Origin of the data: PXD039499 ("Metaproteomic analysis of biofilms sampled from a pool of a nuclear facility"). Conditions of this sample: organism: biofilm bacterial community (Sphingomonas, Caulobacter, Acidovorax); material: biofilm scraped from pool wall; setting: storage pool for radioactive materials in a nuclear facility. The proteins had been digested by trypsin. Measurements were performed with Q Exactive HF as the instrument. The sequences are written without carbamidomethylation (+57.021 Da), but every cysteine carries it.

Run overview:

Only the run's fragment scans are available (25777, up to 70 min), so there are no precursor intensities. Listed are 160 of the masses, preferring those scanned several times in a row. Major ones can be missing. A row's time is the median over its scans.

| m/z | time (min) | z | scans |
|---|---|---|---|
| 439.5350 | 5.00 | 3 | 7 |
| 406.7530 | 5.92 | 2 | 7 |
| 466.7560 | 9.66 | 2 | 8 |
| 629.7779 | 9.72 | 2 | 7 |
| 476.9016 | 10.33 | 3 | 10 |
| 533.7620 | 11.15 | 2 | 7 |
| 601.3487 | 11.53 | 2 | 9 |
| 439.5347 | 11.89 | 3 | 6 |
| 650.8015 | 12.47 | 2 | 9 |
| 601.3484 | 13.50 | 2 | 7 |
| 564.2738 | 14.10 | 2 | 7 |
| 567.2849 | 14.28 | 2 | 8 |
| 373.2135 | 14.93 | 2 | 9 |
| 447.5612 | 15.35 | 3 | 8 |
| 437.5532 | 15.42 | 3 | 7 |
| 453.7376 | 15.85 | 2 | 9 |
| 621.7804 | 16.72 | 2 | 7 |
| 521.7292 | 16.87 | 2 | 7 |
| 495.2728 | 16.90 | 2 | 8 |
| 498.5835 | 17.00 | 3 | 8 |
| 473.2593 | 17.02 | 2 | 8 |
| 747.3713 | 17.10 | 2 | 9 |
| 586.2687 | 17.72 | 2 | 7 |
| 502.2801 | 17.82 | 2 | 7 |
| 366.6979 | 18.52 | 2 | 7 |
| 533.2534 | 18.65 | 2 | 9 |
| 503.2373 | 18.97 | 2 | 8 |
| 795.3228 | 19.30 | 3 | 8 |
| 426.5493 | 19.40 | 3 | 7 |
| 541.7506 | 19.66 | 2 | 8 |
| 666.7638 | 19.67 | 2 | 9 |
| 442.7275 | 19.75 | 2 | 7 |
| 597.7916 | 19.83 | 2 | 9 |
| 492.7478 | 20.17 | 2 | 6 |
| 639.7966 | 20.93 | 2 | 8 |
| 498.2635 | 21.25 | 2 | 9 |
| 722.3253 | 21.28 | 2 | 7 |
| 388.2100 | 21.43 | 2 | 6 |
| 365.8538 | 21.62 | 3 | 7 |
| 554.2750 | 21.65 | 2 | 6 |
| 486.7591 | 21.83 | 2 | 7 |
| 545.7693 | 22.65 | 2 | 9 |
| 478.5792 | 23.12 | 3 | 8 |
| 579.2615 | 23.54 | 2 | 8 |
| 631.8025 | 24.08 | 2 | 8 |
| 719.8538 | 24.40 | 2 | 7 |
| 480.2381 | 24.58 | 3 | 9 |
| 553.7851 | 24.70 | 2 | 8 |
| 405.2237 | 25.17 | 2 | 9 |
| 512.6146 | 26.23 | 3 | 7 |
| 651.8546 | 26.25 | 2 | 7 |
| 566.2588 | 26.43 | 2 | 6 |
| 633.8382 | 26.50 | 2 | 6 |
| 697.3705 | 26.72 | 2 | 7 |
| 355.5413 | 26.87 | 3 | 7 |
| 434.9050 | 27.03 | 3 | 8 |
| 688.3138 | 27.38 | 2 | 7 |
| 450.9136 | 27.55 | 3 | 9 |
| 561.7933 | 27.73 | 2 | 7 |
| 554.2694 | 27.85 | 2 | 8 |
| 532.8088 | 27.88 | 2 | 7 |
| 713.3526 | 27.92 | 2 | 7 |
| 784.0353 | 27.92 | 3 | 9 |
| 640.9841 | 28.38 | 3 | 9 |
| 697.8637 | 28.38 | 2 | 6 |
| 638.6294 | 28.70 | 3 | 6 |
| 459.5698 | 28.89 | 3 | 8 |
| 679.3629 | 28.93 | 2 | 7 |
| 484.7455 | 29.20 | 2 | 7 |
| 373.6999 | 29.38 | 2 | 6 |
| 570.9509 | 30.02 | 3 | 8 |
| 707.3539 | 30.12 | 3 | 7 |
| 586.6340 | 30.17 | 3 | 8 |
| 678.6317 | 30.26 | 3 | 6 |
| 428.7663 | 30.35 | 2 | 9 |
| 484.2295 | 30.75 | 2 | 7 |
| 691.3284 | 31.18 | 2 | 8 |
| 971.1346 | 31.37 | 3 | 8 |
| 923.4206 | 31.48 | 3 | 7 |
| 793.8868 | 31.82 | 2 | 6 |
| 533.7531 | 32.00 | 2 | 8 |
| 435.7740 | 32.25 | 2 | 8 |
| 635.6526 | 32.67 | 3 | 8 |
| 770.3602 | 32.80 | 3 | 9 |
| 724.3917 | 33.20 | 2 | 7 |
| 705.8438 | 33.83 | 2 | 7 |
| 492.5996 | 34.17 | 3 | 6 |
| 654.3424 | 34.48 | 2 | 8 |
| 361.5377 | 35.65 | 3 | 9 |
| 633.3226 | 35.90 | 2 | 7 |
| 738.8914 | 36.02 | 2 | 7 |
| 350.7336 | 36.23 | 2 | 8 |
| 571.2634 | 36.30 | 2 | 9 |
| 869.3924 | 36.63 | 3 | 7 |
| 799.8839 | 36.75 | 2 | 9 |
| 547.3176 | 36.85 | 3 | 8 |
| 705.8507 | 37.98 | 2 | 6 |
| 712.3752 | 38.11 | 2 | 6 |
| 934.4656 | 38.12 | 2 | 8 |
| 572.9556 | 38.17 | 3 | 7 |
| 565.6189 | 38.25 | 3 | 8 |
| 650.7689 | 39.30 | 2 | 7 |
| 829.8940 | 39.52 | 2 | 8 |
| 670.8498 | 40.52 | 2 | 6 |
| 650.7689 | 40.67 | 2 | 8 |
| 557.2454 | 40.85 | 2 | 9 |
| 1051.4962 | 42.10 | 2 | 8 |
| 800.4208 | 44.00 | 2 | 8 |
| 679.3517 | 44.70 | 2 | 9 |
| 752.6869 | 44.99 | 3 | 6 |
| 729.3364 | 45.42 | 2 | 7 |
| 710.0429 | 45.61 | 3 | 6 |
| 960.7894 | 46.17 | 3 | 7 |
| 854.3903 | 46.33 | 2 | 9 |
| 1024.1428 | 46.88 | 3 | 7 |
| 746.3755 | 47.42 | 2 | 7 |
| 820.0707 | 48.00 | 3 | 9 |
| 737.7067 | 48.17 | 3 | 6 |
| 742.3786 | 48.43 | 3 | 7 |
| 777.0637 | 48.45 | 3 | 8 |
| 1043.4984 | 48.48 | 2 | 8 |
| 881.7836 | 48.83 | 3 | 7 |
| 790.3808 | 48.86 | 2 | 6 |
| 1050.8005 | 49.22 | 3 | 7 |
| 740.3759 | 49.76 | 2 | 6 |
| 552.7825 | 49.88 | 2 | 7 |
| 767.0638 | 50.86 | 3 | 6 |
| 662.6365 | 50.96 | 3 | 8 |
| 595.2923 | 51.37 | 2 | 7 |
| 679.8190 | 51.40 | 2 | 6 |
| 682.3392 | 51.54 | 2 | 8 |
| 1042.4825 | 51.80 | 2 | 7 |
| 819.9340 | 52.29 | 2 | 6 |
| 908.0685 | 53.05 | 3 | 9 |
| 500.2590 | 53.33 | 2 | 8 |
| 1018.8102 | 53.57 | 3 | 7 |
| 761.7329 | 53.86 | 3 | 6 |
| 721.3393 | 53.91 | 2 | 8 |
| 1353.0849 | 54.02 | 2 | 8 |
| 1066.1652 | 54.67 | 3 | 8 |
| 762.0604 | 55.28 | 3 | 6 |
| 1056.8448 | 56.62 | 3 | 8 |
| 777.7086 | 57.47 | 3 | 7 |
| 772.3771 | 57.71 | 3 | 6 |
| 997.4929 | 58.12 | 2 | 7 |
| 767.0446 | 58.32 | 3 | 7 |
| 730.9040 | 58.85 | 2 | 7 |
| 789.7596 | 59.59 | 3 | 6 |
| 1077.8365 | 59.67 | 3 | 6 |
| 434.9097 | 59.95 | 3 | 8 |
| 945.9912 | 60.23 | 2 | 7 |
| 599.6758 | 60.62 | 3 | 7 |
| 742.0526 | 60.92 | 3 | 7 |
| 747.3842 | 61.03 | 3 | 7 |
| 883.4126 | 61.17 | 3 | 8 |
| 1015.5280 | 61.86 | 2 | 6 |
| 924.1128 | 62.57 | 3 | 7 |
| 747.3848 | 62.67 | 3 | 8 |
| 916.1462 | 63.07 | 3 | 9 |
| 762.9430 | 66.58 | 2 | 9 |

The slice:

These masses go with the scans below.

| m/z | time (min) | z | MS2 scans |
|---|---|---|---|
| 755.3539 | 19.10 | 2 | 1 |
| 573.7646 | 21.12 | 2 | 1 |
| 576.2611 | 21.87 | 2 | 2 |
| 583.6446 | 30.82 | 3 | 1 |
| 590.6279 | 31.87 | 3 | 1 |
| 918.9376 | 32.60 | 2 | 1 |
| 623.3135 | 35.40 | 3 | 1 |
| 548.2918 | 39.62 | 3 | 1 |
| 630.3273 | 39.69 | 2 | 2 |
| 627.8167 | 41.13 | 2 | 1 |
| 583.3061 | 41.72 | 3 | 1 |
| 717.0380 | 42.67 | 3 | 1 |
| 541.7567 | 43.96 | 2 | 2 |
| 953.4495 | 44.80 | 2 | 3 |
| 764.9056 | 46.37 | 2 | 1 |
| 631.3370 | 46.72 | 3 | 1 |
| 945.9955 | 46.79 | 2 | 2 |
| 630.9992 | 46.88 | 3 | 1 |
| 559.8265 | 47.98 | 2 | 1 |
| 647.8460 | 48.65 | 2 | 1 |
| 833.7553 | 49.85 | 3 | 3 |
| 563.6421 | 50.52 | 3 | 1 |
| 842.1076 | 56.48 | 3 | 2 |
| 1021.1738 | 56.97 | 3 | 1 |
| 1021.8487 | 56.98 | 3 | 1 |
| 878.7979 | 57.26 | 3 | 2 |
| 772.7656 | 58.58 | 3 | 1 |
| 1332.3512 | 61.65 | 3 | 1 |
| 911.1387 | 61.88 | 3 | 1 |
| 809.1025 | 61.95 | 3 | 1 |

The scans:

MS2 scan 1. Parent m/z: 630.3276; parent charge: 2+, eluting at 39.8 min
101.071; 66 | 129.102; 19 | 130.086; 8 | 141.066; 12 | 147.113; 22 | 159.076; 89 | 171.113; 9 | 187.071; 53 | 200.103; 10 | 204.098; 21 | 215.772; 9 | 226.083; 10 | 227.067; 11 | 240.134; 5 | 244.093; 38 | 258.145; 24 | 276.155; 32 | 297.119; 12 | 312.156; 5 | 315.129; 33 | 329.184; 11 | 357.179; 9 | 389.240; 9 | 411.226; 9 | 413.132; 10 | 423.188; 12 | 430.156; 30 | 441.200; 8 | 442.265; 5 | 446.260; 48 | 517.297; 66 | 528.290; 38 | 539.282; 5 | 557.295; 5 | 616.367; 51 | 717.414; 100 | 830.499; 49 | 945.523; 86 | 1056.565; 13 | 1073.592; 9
Annotation: {"147.11": "y1 +K", "276.16": "y2 +E", "389.24": "y3 +I", "446.26": "y4 +G", "517.30": "y5 +A", "616.37": "y6 +V", "717.41": "y7 +T", "830.50": "y8 +L", "945.52": "y9 +D", "1073.59": "y10 +Q", "187.07": "b2 +DA", "315.13": "b3 +Q", "430.16": "b4 +D", "129.10": "y1-H2O", "130.09": "y1-NH3", "258.15": "y2-H2O", "1056.57": "y10-NH3", "528.29": "y10-H2O++", "297.12": "b3-H2O", "413.13": "b4-NH3", "159.08": "a2", "171.11": "int VA", "200.10": "int AQ", "244.09": "int QD", "329.18": "int TVAG", "357.18": "int QDL", "101.07": "Imm-Q"}
Proposed peptides:
#1 DAQDLTVAGIEK, probability 99%

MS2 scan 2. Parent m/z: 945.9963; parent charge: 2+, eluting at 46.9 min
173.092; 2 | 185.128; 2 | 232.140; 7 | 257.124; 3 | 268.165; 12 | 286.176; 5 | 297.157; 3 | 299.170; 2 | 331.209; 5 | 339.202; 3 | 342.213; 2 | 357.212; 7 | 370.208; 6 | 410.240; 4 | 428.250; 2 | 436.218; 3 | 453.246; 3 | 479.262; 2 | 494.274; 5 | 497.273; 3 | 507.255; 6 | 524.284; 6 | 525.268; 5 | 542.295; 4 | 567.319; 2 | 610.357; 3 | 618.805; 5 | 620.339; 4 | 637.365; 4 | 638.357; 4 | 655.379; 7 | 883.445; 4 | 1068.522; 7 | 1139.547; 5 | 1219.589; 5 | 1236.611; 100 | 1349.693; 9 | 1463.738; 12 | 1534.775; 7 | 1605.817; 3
Annotation: {"232.14": "y2 +GR", "331.21": "y3 +V", "494.27": "y4 +Y", "883.45": "y7 +NQF", "1068.52": "y9 +GQ", "1236.61": "y11 +PA", "618.81": "y11++", "1349.69": "y12 +L", "1463.74": "y13 +N", "1534.78": "y14 +A", "1605.82": "y15 +A", "173.09": "b2 +AT", "286.18": "b3 +I", "357.21": "b4 +A", "428.25": "b5 +A", "542.30": "b6 +N", "655.38": "b7 +L", "1219.59": "y11-NH3", "268.17": "b3-H2O", "339.20": "b4-H2O", "410.24": "b5-H2O", "524.28": "b6-H2O", "525.27": "b6-NH3", "637.37": "b7-H2O", "638.36": "b7-NH3", "185.13": "int IA", "257.12": "int AAN", "299.17": "int ANL", "370.21": "int IAAN"}
Proposed peptides:
#1 ATIAANLPAGQNQFYVGR, probability 99%

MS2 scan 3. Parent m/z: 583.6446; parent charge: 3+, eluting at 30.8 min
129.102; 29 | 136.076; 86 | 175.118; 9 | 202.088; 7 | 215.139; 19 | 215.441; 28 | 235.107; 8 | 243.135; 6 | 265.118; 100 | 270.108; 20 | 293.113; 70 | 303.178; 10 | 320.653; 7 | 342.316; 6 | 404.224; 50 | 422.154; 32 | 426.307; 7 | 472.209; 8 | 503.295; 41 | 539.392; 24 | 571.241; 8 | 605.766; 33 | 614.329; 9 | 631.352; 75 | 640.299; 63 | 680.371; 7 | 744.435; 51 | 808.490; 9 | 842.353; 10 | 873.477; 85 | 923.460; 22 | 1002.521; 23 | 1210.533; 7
Annotation: {"175.12": "y1 +R", "472.21": "y3 +HC", "640.30": "y5 +PA", "320.65": "y5++", "842.35": "y7 +SD", "1210.53": "y11", "605.77": "y11++", "426.31": "b4", "539.39": "b5 +I", "808.49": "b8 +PGD"}
Proposed peptides:
#1 KALLIPGDVSDPAHCR, probability 90%
Probably co-isolated: YEELQVTAGR, charge 2, m/z 583.30; its peaks: b2 293.11, y3 303.18, y4 404.22, b3 422.15, y5 503.30, y6 631.35, y7 744.44, y8 873.48, y9 1002.52

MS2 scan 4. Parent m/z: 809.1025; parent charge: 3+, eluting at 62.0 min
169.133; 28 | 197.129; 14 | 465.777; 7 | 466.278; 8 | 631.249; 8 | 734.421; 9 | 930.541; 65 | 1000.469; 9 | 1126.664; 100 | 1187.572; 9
Annotation: {"734.42": "y6", "930.54": "y8 +PV", "465.78": "y8++", "1126.66": "y10 +PV", "1000.47": "b10", "169.13": "int PV-CO", "197.13": "int PV"}
Proposed peptides:
#1 QVGAETQTQGWLPVPVIEFVAR, probability 60%
#2 another sequence or form, probability 40%

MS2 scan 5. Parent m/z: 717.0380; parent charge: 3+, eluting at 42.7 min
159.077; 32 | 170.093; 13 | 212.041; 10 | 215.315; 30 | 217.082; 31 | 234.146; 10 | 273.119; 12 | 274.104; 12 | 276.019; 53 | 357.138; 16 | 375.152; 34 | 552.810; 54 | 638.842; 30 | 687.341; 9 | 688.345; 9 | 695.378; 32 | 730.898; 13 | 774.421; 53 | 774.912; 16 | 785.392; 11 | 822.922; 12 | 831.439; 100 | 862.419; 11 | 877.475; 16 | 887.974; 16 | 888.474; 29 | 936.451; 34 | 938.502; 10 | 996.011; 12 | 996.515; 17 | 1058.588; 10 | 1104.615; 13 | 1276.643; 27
Annotation: {"234.15": "y2 +SK", "877.48": "y8", "1104.62": "y10 +AR", "552.81": "y10++", "1276.64": "y12 +GD", "638.84": "y12++", "695.38": "y13++ +I", "730.90": "y14++ +A", "774.42": "y15++ +S", "831.44": "y16++ +N", "887.97": "y17++ +L", "938.50": "y18++ +T", "996.01": "y19++ +D", "159.08": "b2 +SA", "274.10": "b3 +D", "375.15": "b4 +T", "822.92": "y16-NH3++", "357.14": "b4-H2O", "217.08": "int DT", "273.12": "int NSA", "888.47": "y17++ 13C", "996.52": "y19++ 13C"}
Proposed peptides:
#1 SADTLNSAIGDARPGLQTFSK, probability 99%

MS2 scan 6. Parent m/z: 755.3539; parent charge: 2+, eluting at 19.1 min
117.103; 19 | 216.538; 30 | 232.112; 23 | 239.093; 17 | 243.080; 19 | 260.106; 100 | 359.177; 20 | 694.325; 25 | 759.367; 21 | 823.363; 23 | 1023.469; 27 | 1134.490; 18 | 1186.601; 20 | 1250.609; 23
Annotation: {"694.33": "y6", "823.36": "y7 +E", "1023.47": "y9 +TV", "1250.61": "y11 +VQ", "260.11": "b2 +VC", "359.18": "b3 +V", "759.37": "y7-CH4SO", "1134.49": "y10-NH3", "232.11": "a2"}
Proposed peptides:
#1 VCVQTVENGQM(ox)TK, probability 90%

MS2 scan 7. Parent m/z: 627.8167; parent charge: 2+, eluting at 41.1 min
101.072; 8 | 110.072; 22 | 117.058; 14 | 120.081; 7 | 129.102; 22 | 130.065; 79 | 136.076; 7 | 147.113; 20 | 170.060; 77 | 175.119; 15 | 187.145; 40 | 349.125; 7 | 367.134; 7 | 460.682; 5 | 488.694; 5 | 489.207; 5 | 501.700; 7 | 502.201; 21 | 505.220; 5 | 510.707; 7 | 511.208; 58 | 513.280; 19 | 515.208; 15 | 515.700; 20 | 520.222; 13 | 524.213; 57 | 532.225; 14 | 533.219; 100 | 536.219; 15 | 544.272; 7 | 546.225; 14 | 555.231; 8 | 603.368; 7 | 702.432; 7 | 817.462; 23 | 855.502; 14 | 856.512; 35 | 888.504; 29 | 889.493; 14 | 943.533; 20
Annotation: {"175.12": "y1 +R", "603.37": "y5", "702.43": "y6 +V", "817.46": "y7 +D", "888.50": "y8 +A", "513.28": "y9++ +H", "367.13": "b3 +NDH", "349.13": "b3-H2O", "110.07": "Imm-H"}
Proposed peptides:
#1 NDHADVLAMIR, probability 99%

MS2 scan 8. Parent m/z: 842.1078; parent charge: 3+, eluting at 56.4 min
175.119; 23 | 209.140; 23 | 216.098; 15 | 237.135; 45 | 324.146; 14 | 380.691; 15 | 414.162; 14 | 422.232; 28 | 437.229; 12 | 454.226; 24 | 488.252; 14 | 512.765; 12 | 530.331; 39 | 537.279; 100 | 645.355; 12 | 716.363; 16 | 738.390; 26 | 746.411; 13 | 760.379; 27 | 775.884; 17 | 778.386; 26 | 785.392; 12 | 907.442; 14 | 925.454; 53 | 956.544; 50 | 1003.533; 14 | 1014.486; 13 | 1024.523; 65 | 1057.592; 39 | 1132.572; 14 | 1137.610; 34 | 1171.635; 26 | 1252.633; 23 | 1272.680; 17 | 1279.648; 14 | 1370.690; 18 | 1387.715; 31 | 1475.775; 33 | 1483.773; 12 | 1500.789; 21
Annotation: {"175.12": "y1 +R", "530.33": "y4 +LLE", "645.36": "y5 +D", "746.41": "y6 +T", "422.23": "y7++ +P", "956.54": "y8 +I", "1057.59": "y9 +T", "1171.64": "y10 +N", "1272.68": "y11 +T", "1387.72": "y12 +D", "1500.79": "y13 +I", "237.14": "b2 +HV", "537.28": "b5 +TAQ", "778.39": "b8 +PGS", "925.45": "b9 +F", "1024.52": "b10 +V", "512.77": "b10++", "1137.61": "b11 +I", "1252.63": "b12 +D", "1370.69": "y12-NH3", "1483.77": "y13-NH3", "760.38": "b8-H2O", "380.69": "b8-H2O++", "907.44": "b9-H2O", "454.23": "b9-H2O++", "775.88": "b15-H2O++", "209.14": "a2", "216.10": "int TN", "488.25": "int PGSFV"}
Proposed peptides:
#1 HVTAQPGSFVIDTNTIPTDLLER, probability 99%

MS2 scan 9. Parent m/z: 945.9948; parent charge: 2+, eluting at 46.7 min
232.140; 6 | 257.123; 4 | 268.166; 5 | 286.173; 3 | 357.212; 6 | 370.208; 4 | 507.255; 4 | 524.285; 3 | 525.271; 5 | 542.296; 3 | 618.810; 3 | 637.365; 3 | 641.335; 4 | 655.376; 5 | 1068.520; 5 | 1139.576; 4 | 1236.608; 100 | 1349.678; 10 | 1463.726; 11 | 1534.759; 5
The same precursor as scan 2 and at about the same time. The peaks in common include that scan's b7, y2, y9, y11, y11++, y12, y13 and y14.
Annotation: {"232.14": "y2 +GR", "641.34": "y5 +FYV", "1068.52": "y9", "1139.58": "y10 +A", "1236.61": "y11 +P", "618.81": "y11++", "1349.68": "y12 +L", "1463.73": "y13 +N", "1534.76": "y14 +A", "286.17": "b3 +ATI", "357.21": "b4 +A", "542.30": "b6 +AN", "655.38": "b7 +L", "268.17": "b3-H2O", "524.29": "b6-H2O", "525.27": "b6-NH3", "637.37": "b7-H2O", "257.12": "int AAN", "370.21": "int IAAN"}
Proposed peptides:
#1 ATIAANLPAGQNQFYVGR, probability 99%

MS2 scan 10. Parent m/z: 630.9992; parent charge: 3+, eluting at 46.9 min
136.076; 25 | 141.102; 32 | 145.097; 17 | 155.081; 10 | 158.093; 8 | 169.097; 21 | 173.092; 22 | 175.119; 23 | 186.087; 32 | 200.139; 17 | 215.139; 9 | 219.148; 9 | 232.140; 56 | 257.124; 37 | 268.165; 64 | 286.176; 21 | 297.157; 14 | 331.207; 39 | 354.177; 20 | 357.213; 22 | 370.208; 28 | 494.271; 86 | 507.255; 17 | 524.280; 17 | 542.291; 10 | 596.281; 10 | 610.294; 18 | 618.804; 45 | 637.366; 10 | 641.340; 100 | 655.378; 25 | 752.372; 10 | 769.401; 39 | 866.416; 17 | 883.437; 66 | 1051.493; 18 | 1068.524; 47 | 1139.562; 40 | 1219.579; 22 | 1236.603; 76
Same neutral mass as scan 9, at another charge and at about the same time. Shared peaks include scan 9's b6, b7, y2, y5, y9, y10, y11 and y11++.
Annotation: {"175.12": "y1 +R", "232.14": "y2 +G", "331.21": "y3 +V", "494.27": "y4 +Y", "641.34": "y5 +F", "769.40": "y6 +Q", "883.44": "y7 +N", "1068.52": "y9 +GQ", "1139.56": "y10 +A", "1236.60": "y11 +P", "618.80": "y11++", "173.09": "b2 +AT", "286.18": "b3 +I", "357.21": "b4 +A", "542.29": "b6 +AN", "655.38": "b7 +L", "158.09": "y1-NH3", "752.37": "y6-NH3", "866.42": "y7-NH3", "1051.49": "y9-NH3", "1219.58": "y11-NH3", "610.29": "y11-NH3++", "155.08": "b2-H2O", "268.17": "b3-H2O", "524.28": "b6-H2O", "637.37": "b7-H2O", "145.10": "a2", "141.10": "int PA-CO", "169.10": "int PA", "186.09": "int AN", "215.14": "int TI", "257.12": "int AAN", "354.18": "int PAGQ", "370.21": "int IAAN", "596.28": "int PAGQNQ", "136.08": "Imm-Y"}
Proposed peptides:
#1 ATIAANLPAGQNQFYVGR, probability 99%

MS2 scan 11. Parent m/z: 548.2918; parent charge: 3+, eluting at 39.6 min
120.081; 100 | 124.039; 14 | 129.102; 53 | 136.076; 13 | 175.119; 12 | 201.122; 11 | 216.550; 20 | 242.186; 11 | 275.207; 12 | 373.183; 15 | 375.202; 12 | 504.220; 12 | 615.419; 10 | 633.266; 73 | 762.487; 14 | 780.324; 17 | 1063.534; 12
Annotation: {"275.21": "y2 +KK", "615.42": "y5 +VQL", "762.49": "y6 +F", "373.18": "b3 +RTD", "504.22": "b4 +M", "633.27": "b5 +E", "780.32": "b6 +F", "129.10": "y1-H2O", "242.19": "int LK", "375.20": "int FVQ", "120.08": "Imm-F"}
Proposed peptides:
#1 RTDMEFTFVQLKK, probability 99%

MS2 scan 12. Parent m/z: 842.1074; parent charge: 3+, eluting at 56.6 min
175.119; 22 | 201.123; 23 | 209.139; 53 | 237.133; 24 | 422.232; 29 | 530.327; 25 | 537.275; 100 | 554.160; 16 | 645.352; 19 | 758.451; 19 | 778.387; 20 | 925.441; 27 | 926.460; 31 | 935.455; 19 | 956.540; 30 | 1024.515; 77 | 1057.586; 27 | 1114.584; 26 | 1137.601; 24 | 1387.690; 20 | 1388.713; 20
Same precursor as scan 8 and at about the same time. The peaks in common include scan 8's b11, y1, y4, y5, y7++, y8, y9 and y12.
Annotation: {"175.12": "y1 +R", "530.33": "y4 +LLE", "645.35": "y5 +D", "422.23": "y7++ +PT", "956.54": "y8 +I", "1057.59": "y9 +T", "1387.69": "y12 +DTN", "237.13": "b2 +HV", "537.28": "b5 +TAQ", "778.39": "b8 +PGS", "925.44": "b9 +F", "1024.52": "b10 +V", "1137.60": "b11 +I", "209.14": "a2", "201.12": "int VT"}
Proposed peptides:
#1 HVTAQPGSFVIDTNTIPTDLLER, probability 99%

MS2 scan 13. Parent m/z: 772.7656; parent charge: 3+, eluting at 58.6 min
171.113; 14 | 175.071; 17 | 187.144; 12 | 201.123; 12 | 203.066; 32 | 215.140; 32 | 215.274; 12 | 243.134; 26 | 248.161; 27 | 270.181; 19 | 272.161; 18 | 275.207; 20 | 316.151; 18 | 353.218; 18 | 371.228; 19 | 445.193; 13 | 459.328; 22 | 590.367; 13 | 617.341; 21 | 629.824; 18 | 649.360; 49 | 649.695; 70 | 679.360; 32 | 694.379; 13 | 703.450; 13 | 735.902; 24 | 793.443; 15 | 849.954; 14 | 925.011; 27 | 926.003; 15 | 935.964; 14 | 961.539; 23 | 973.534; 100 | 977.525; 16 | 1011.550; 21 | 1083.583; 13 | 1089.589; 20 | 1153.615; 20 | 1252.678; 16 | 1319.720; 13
Annotation: {"248.16": "y2 +TK", "1011.55": "y9", "1153.62": "y11 +AA", "1252.68": "y12 +V", "925.01": "y18++", "973.53": "y19++ +P", "270.18": "b3 +VGL", "371.23": "b4 +T", "353.22": "b4-H2O", "961.54": "b20-H2O++", "272.16": "int GLT"}
Proposed peptides:
#1 VGLTPPSVAELVAAGHEVIVETK, probability 90%
Probably co-isolated: SDLEM(ox)QYETLQEELMALKK, charge 3, m/z 772.38; its peaks: b2 203.07, y2 275.21, b3 316.15, b4 445.19, y4 459.33, y5 590.37, y6 703.45

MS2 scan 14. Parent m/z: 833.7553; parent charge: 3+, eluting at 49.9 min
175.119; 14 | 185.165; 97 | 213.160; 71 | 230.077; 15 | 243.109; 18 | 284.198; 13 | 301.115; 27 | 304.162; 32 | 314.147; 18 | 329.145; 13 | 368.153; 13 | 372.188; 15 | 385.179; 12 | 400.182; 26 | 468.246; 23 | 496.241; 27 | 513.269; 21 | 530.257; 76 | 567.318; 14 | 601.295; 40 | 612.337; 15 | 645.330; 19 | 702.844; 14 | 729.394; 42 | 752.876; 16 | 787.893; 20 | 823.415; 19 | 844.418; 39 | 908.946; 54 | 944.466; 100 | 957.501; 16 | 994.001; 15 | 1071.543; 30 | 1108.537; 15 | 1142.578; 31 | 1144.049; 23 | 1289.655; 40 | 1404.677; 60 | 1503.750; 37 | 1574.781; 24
Annotation: {"175.12": "y1 +R", "304.16": "y2 +E", "530.26": "y4 +PE", "601.30": "y5 +A", "729.39": "y6 +K", "844.42": "y7 +D", "957.50": "y8 +I", "1071.54": "y9 +N", "1142.58": "y10 +A", "1289.66": "y11 +F", "645.33": "y11++", "1404.68": "y12 +D", "702.84": "y12++", "1503.75": "y13 +V", "1574.78": "y14 +A", "787.89": "y14++", "823.42": "y15++ +A", "908.95": "y17++ +GN", "944.47": "y18++ +A", "994.00": "y19++ +V", "1108.54": "y21++ +DN", "1144.05": "y22++ +A", "213.16": "b2 +VL", "284.20": "b3 +A", "513.27": "b5 +DN", "612.34": "b6 +V", "496.24": "b5-NH3", "185.17": "a2", "230.08": "int DN", "243.11": "int AGN", "301.12": "int ADN", "314.15": "int AGNA", "329.15": "int DNV", "400.18": "int ADNV"}
Proposed peptides:
#1 VLADNVAGNAAVDFANIDKAPEER, probability 99%

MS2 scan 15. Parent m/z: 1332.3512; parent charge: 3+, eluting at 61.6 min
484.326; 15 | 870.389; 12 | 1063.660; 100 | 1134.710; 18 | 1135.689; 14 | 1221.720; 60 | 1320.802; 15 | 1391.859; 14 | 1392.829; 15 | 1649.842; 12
Annotation: {"484.33": "y4", "1063.66": "y10", "1134.71": "y11 +A", "1221.72": "y12 +S", "1320.80": "y13 +V", "1391.86": "y14 +A"}
Proposed peptides:
#1 DIPSVNASIEGDEIVYHDYADISVAVSAPNGLVVPVIR selected as M+1, probability 40%
#2 DIPSVN(deam)ASIEGDEIVYHDYADISVAVSAPNGLVVPVIR, probability 15%
#3 another sequence or form, probability 45%
The 1 Da shift has two readings: isotope or deamidation.

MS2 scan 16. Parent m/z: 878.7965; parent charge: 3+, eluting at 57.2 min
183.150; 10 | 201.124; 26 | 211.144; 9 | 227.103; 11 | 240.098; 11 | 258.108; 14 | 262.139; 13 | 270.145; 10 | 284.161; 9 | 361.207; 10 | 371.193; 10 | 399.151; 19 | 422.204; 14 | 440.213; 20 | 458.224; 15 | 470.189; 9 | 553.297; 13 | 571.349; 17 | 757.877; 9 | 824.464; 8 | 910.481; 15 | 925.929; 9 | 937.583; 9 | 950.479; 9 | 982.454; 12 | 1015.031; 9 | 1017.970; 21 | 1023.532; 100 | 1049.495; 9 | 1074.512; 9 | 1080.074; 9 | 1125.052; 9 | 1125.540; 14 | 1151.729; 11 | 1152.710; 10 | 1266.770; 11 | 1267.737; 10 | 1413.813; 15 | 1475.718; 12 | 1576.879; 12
Annotation: {"262.14": "y2 +DK", "361.21": "y3 +V", "571.35": "y5 +PL", "937.58": "y8 +RPL", "1151.73": "y10 +TI", "1413.81": "y12 +FD", "1576.88": "y13 +Y", "824.46": "y14++ +A", "910.48": "y16++ +GD", "1023.53": "y18++ +PE", "1080.07": "y19++ +L", "201.12": "b2 +SL", "1015.03": "y18-NH3++", "270.15": "b3-H2O", "458.22": "b5-H2O", "183.15": "int LP-CO", "211.14": "int LP", "227.10": "int PE", "399.15": "int PEGD", "470.19": "int PEGDA"}
Proposed peptides:
#1 SLSSTLPEGDAYFDTIRPLPLVDK, probability 99%

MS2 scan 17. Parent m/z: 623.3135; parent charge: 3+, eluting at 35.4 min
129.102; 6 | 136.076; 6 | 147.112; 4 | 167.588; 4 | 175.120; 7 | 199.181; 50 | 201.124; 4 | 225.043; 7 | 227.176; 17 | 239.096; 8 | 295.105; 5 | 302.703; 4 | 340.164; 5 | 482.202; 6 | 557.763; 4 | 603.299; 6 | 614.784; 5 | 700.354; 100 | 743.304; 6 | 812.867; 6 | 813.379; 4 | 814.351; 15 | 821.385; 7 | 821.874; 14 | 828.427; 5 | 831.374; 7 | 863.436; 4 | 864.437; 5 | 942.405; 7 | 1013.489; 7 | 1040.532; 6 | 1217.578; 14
Annotation: {"175.12": "y1 +R", "603.30": "y4 +NQW", "700.35": "y5 +P", "828.43": "y6 +Q", "1013.49": "y8 +NA", "1217.58": "y10 +GF", "821.39": "y14++", "227.18": "b2 +II", "1040.53": "b10", "812.87": "y14-NH3++", "199.18": "a2", "340.16": "int QPN"}
Proposed peptides:
#1 IITADHGFNAQPNQWR, probability 90%

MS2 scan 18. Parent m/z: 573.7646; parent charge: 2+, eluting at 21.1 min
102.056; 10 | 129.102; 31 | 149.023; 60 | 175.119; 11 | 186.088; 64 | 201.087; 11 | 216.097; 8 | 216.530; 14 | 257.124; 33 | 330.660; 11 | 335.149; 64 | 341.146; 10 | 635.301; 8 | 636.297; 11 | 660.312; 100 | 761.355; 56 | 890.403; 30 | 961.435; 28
Annotation: {"175.12": "y1 +R", "335.15": "y2 +C", "660.31": "y5 +PLD", "330.66": "y5++", "761.36": "y6 +T", "890.40": "y7 +E", "961.44": "y8 +A", "186.09": "b2 +AN", "257.12": "b3 +A", "201.09": "int AE", "102.06": "Imm-E"}
Proposed peptides:
#1 ANAETPLDCR, probability 99%

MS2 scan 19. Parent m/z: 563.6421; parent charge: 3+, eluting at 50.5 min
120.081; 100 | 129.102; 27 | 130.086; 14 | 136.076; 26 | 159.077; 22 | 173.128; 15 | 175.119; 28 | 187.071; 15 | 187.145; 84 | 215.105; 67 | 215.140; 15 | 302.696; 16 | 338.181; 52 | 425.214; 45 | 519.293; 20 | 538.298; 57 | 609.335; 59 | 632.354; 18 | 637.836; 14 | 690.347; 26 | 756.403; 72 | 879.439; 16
Annotation: {"175.12": "y1 +R", "338.18": "y2 +Y", "425.21": "y3 +S", "538.30": "y4 +L", "609.34": "y5 +A", "756.40": "y6 +F", "632.35": "y11++", "215.14": "b2 +TL", "187.15": "a2", "120.08": "Imm-F", "136.08": "Imm-Y"}
Proposed peptides:
#1 TLNPHGITVFALSYR, probability 99%

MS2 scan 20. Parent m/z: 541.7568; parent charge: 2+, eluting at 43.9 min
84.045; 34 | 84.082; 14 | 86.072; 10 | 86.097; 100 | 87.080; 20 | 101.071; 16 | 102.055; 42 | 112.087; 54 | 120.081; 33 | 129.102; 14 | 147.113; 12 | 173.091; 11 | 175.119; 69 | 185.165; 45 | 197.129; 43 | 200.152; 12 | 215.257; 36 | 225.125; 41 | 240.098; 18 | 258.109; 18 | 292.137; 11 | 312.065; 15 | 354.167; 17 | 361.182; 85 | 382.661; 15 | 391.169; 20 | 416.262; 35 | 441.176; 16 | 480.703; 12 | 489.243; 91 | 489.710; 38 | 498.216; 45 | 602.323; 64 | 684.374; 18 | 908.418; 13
Annotation: no ion series assigned
Proposed peptides: no peptide assigned

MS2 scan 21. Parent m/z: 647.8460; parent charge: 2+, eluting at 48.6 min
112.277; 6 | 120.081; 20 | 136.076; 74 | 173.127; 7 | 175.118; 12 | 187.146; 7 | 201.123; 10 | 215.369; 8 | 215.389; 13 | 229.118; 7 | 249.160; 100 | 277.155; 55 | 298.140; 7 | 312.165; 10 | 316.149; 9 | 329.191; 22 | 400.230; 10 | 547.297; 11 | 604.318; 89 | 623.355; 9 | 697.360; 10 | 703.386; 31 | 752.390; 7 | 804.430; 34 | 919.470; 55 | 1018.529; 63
Annotation: {"175.12": "y1 +R", "329.19": "y3 +PG", "400.23": "y4 +A", "547.30": "y5 +F", "604.32": "y6 +G", "703.39": "y7 +V", "804.43": "y8 +T", "1018.53": "y10 +VD", "277.16": "b2 +YL", "312.17": "y3-NH3", "249.16": "a2", "173.13": "int TV-CO", "201.12": "int TV", "298.14": "int VDT-H2O", "316.15": "int VDT", "120.08": "Imm-F", "136.08": "Imm-Y"}
Proposed peptides:
#1 YLVDTVGFAPGR, probability 99%

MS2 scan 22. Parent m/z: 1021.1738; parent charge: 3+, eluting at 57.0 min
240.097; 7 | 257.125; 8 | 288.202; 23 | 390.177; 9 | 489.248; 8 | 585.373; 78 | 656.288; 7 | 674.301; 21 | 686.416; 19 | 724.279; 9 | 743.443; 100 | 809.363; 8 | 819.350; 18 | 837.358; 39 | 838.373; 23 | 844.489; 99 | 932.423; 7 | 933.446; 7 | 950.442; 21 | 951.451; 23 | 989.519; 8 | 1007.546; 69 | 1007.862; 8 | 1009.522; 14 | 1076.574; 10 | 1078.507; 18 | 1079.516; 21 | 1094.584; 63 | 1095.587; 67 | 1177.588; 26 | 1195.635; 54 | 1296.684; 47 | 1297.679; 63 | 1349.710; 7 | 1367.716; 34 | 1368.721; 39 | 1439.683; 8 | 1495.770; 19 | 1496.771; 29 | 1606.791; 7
Annotation: {"288.20": "y2 +IR", "585.37": "y5 +PTV", "686.42": "y6 +T", "743.44": "y7 +G", "844.49": "y8 +T", "1007.55": "y9 +Y", "1094.58": "y10 +S", "1195.64": "y11 +T", "1296.68": "y12 +T", "1367.72": "y13 +A", "1495.77": "y14 +Q", "674.30": "b7", "837.36": "b8 +Y", "950.44": "b9 +L", "1078.51": "b10 +Q", "1177.59": "b11 +V", "1076.57": "y10-H2O", "1349.71": "y13-H2O", "1606.79": "y15-NH3", "656.29": "b7-H2O", "819.35": "b8-H2O", "932.42": "b9-H2O", "809.36": "a8", "257.13": "int QQ", "390.18": "int NFQ", "489.25": "int QVNF", "951.45": "b9 13C", "1079.52": "b10 13C", "1095.59": "y10 13C", "1297.68": "y12 13C", "1368.72": "y13 13C", "1496.77": "y14 13C"}
Proposed peptides:
#1 IGDTSEAYLQVNFQQATTSYTGTPTVIR, probability 99%

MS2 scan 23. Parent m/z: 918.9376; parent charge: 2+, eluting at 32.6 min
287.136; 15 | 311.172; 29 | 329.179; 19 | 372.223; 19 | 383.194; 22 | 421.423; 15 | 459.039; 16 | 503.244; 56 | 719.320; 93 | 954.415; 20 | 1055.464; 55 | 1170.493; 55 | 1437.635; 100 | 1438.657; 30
Annotation: {"503.24": "y5", "954.42": "y10", "1055.46": "y11 +T", "1170.49": "y12 +D", "1437.64": "y15 +PGI", "719.32": "y15++", "329.18": "b3 +LTN", "311.17": "b3-H2O", "383.19": "b4-NH3", "287.14": "int TNA"}
Proposed peptides:
#1 LTNAPGIDTGGSYSPDGSK, probability 90%

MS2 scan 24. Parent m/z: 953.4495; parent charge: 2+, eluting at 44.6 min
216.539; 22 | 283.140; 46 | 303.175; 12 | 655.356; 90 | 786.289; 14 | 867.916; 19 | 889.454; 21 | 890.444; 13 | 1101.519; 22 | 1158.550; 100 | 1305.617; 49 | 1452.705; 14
Annotation: {"303.18": "y2 +QR", "655.36": "y6", "889.45": "y8 +AY", "1101.52": "y10 +PD", "1158.55": "y11 +G", "1305.62": "y12 +F", "1452.71": "y13 +F", "867.92": "y16++ +PGQ", "283.14": "int PGQ"}
Proposed peptides:
#1 GNPGQFFGPDAYPPSAQR, probability 90%

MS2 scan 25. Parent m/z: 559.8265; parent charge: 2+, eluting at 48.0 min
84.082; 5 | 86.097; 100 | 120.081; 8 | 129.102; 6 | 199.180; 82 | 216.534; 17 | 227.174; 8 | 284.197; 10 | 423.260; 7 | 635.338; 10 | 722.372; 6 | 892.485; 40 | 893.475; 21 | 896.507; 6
Annotation: {"423.26": "y3 +YIK", "635.34": "y5 +PD", "722.37": "y6 +S", "892.49": "y8 +GI", "227.17": "b2 +LI", "284.20": "b3 +G", "129.10": "y1-H2O", "199.18": "a2", "84.08": "Imm-K-NH3", "86.10": "Imm-L/I"}
Proposed peptides:
#1 LIGISPDYIK, probability 99%

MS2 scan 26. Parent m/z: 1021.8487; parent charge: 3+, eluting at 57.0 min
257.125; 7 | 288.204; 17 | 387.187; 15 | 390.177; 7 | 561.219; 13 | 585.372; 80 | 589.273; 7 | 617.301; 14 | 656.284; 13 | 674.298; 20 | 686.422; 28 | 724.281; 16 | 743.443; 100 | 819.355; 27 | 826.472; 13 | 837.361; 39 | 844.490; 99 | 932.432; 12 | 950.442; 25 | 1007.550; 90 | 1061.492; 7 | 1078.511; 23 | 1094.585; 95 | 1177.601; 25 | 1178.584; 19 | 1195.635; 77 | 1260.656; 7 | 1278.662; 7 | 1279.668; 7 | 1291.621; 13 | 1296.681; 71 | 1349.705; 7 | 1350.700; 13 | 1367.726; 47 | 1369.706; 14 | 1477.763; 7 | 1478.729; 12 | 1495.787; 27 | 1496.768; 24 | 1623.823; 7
Annotation: {"288.20": "y2 +IR", "585.37": "y5 +PTV", "686.42": "y6 +T", "743.44": "y7 +G", "844.49": "y8 +T", "1007.55": "y9 +Y", "1094.59": "y10 +S", "1195.64": "y11 +T", "1296.68": "y12 +T", "1367.73": "y13 +A", "1495.79": "y14 +Q", "1623.82": "y15 +Q", "387.19": "b4", "674.30": "b7 +SEA", "837.36": "b8 +Y", "950.44": "b9 +L", "1078.51": "b10 +Q", "1291.62": "b12 +VN", "826.47": "y8-H2O", "1278.66": "y12-H2O", "1279.67": "y12-NH3", "1349.71": "y13-H2O", "1350.70": "y13-NH3", "1477.76": "y14-H2O", "1478.73": "y14-NH3", "656.28": "b7-H2O", "819.36": "b8-H2O", "932.43": "b9-H2O", "1061.49": "b10-NH3", "257.13": "int QQ", "390.18": "int NFQ"}
Proposed peptides:
#1 IGDTSEAYLQVNFQQATTSYTGTPTVIR selected as M+2, probability 98%

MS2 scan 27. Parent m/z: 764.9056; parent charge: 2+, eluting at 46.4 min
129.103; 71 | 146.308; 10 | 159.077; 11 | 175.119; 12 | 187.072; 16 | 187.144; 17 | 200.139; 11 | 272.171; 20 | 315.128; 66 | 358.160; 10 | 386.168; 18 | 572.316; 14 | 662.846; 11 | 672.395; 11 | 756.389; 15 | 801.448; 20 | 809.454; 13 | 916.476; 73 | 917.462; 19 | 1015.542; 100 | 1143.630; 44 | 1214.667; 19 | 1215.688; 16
Annotation: {"175.12": "y1 +R", "672.40": "y6", "801.45": "y7 +E", "916.48": "y8 +D", "1015.54": "y9 +V", "1143.63": "y10 +K", "572.32": "y10++", "1214.67": "y11 +A", "187.07": "b2 +DA", "315.13": "b3 +Q", "386.17": "b4 +A", "159.08": "a2", "756.39": "precursor-NH3++", "200.14": "int AK", "358.16": "int DEL"}
Proposed peptides:
#1 DAQAKVDELEAALR, probability 99%

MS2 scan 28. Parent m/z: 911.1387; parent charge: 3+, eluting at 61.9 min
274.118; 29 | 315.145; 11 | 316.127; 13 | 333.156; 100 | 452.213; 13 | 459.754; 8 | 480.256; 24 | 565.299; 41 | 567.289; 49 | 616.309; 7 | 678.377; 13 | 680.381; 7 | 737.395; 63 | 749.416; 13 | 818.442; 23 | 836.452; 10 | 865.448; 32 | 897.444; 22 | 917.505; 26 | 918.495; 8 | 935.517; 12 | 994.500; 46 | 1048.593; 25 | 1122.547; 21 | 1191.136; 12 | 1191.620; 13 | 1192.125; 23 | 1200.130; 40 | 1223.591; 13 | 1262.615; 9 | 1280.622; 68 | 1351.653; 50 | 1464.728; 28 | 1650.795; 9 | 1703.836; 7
Annotation: {"480.26": "y4", "567.29": "y5 +S", "680.38": "y6 +L", "737.40": "y7 +G", "865.45": "y8 +Q", "994.50": "y9 +E", "1122.55": "y10 +Q", "1223.59": "y11 +T", "1280.62": "y12 +G", "1351.65": "y13 +A", "1464.73": "y14 +I", "1200.13": "y24++", "333.16": "b3 +NAF", "897.44": "b9", "1262.62": "y12-H2O", "1191.14": "y24-H2O++", "1191.62": "y24-NH3++", "315.15": "b3-H2O", "316.13": "b3-NH3", "452.21": "int PPEGA", "565.30": "int PPEGAI", "1192.13": "y24-NH3++ 13C"}
Proposed peptides:
#1 NAFPPEGAIIASVIAGTQEQGLSGTFR, probability 99%

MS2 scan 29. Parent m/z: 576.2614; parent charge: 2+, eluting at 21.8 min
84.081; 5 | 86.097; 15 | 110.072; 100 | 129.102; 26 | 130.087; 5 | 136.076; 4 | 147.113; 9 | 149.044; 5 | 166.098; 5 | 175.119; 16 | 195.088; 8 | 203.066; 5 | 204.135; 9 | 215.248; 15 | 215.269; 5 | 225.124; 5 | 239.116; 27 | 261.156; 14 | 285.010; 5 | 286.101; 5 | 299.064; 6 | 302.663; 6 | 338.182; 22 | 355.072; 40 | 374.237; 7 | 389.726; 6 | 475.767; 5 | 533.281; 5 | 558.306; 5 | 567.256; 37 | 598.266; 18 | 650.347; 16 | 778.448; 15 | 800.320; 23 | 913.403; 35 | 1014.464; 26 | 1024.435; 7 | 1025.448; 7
Annotation: {"175.12": "y1 +R", "338.18": "y2 +Y", "598.27": "y4 +ME", "800.32": "y6 +SD", "913.40": "y7 +L", "1014.46": "y8 +T", "239.12": "b2 +HT", "567.26": "precursor-H2O++", "86.10": "Imm-L/I", "110.07": "Imm-H", "136.08": "Imm-Y"}
Proposed peptides:
#1 HTLSDMEYR, probability 99%
Probably co-isolated: SDTAKFEIGGK, charge 2, m/z 576.80; its peaks: y1 147.11, b2 203.07, y2 204.14, y3 261.16, y4 374.24, y6 650.35, y7 778.45

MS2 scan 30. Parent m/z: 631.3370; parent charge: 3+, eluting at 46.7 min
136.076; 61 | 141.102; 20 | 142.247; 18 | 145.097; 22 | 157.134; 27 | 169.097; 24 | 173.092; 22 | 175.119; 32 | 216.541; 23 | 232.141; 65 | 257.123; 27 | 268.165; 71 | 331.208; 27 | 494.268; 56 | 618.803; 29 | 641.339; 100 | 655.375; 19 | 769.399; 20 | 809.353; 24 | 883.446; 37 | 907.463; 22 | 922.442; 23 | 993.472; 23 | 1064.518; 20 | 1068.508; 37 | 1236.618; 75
Annotation: {"175.12": "y1 +R", "232.14": "y2 +G", "331.21": "y3 +V", "494.27": "y4 +Y", "641.34": "y5 +F", "769.40": "y6 +Q", "883.45": "y7 +N", "1068.51": "y9 +GQ", "1236.62": "y11 +PA", "618.80": "y11++", "173.09": "b2 +AT", "655.38": "b7", "268.17": "b3-H2O", "145.10": "a2", "141.10": "int PA-CO", "169.10": "int PA", "257.12": "int AAN", "136.08": "Imm-Y"}
Proposed peptides:
#1 ATIAANLPAGQNQFYVGR selected as M+1, probability 99%

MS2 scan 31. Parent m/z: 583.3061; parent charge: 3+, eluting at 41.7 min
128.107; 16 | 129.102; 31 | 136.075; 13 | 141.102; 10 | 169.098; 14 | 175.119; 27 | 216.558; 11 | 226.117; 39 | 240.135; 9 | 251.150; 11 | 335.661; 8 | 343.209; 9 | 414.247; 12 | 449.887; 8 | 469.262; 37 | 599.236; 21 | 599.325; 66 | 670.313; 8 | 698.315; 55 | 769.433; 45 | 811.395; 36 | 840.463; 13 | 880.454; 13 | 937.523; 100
Annotation: {"175.12": "y1 +R", "343.21": "y3 +PA", "414.25": "y4 +A", "599.33": "y6 +GQ", "769.43": "y8 +GL", "840.46": "y9 +A", "937.52": "y10 +P", "469.26": "y10++", "251.15": "b2 +IH", "599.24": "b5 +MGC", "698.32": "b6 +V", "811.40": "b7 +L", "670.31": "a6", "141.10": "int PA-CO", "169.10": "int PA", "226.12": "int PAG", "240.14": "int APA"}
Proposed peptides:
#1 IHMGCVLPAGLGQAPAR, probability 99%

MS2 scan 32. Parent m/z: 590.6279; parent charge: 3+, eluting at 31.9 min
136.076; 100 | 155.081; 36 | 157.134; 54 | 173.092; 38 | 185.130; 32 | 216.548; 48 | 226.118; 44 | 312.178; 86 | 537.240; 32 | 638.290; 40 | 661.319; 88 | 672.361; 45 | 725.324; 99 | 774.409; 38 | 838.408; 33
Annotation: {"537.24": "y4", "638.29": "y5 +T", "725.32": "y6 +S", "838.41": "y7 +L", "173.09": "b2 +AT", "661.32": "b8", "774.41": "y7-CH4SO", "155.08": "b2-H2O", "226.12": "b3-H2O", "157.13": "int LA-CO", "185.13": "int LA"}
Proposed peptides:
#1 ATAASTSASLALSTSM(ox)QR, probability 90%

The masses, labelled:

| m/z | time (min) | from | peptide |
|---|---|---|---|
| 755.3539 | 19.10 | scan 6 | VCVQTVENGQM(ox)TK |
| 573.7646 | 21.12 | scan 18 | ANAETPLDCR |
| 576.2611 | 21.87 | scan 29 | HTLSDMEYR |
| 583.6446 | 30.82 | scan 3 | KALLIPGDVSDPAHCR |
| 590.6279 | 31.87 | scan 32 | ATAASTSASLALSTSM(ox)QR |
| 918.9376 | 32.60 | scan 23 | LTNAPGIDTGGSYSPDGSK |
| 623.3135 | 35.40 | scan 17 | IITADHGFNAQPNQWR |
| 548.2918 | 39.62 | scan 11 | RTDMEFTFVQLKK |
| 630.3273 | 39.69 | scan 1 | DAQDLTVAGIEK |
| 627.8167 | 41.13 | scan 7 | NDHADVLAMIR |
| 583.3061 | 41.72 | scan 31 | IHMGCVLPAGLGQAPAR |
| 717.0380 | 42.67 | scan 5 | SADTLNSAIGDARPGLQTFSK |
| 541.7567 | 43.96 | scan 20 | unlabelled |
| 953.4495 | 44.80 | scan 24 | GNPGQFFGPDAYPPSAQR |
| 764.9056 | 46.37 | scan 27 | DAQAKVDELEAALR |
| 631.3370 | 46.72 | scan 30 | ATIAANLPAGQNQFYVGR selected as M+1 |
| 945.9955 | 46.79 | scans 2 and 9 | ATIAANLPAGQNQFYVGR |
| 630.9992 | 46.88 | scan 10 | ATIAANLPAGQNQFYVGR |
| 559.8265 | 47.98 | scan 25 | LIGISPDYIK |
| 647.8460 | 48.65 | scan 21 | YLVDTVGFAPGR |
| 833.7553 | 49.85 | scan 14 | VLADNVAGNAAVDFANIDKAPEER |
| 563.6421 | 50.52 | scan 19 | TLNPHGITVFALSYR |
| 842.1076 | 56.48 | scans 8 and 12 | HVTAQPGSFVIDTNTIPTDLLER |
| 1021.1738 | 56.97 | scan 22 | IGDTSEAYLQVNFQQATTSYTGTPTVIR |
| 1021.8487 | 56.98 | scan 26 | IGDTSEAYLQVNFQQATTSYTGTPTVIR selected as M+2 |
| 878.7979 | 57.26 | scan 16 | SLSSTLPEGDAYFDTIRPLPLVDK |
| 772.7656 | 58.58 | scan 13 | VGLTPPSVAELVAAGHEVIVETK |
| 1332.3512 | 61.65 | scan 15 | DIPSVNASIEGDEIVYHDYADISVAVSAPNGLVVPVIR selected as M+1 (only a guess) |
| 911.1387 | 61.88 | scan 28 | NAFPPEGAIIASVIAGTQEQGLSGTFR |
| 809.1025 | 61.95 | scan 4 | QVGAETQTQGWLPVPVIEFVAR (uncertain) |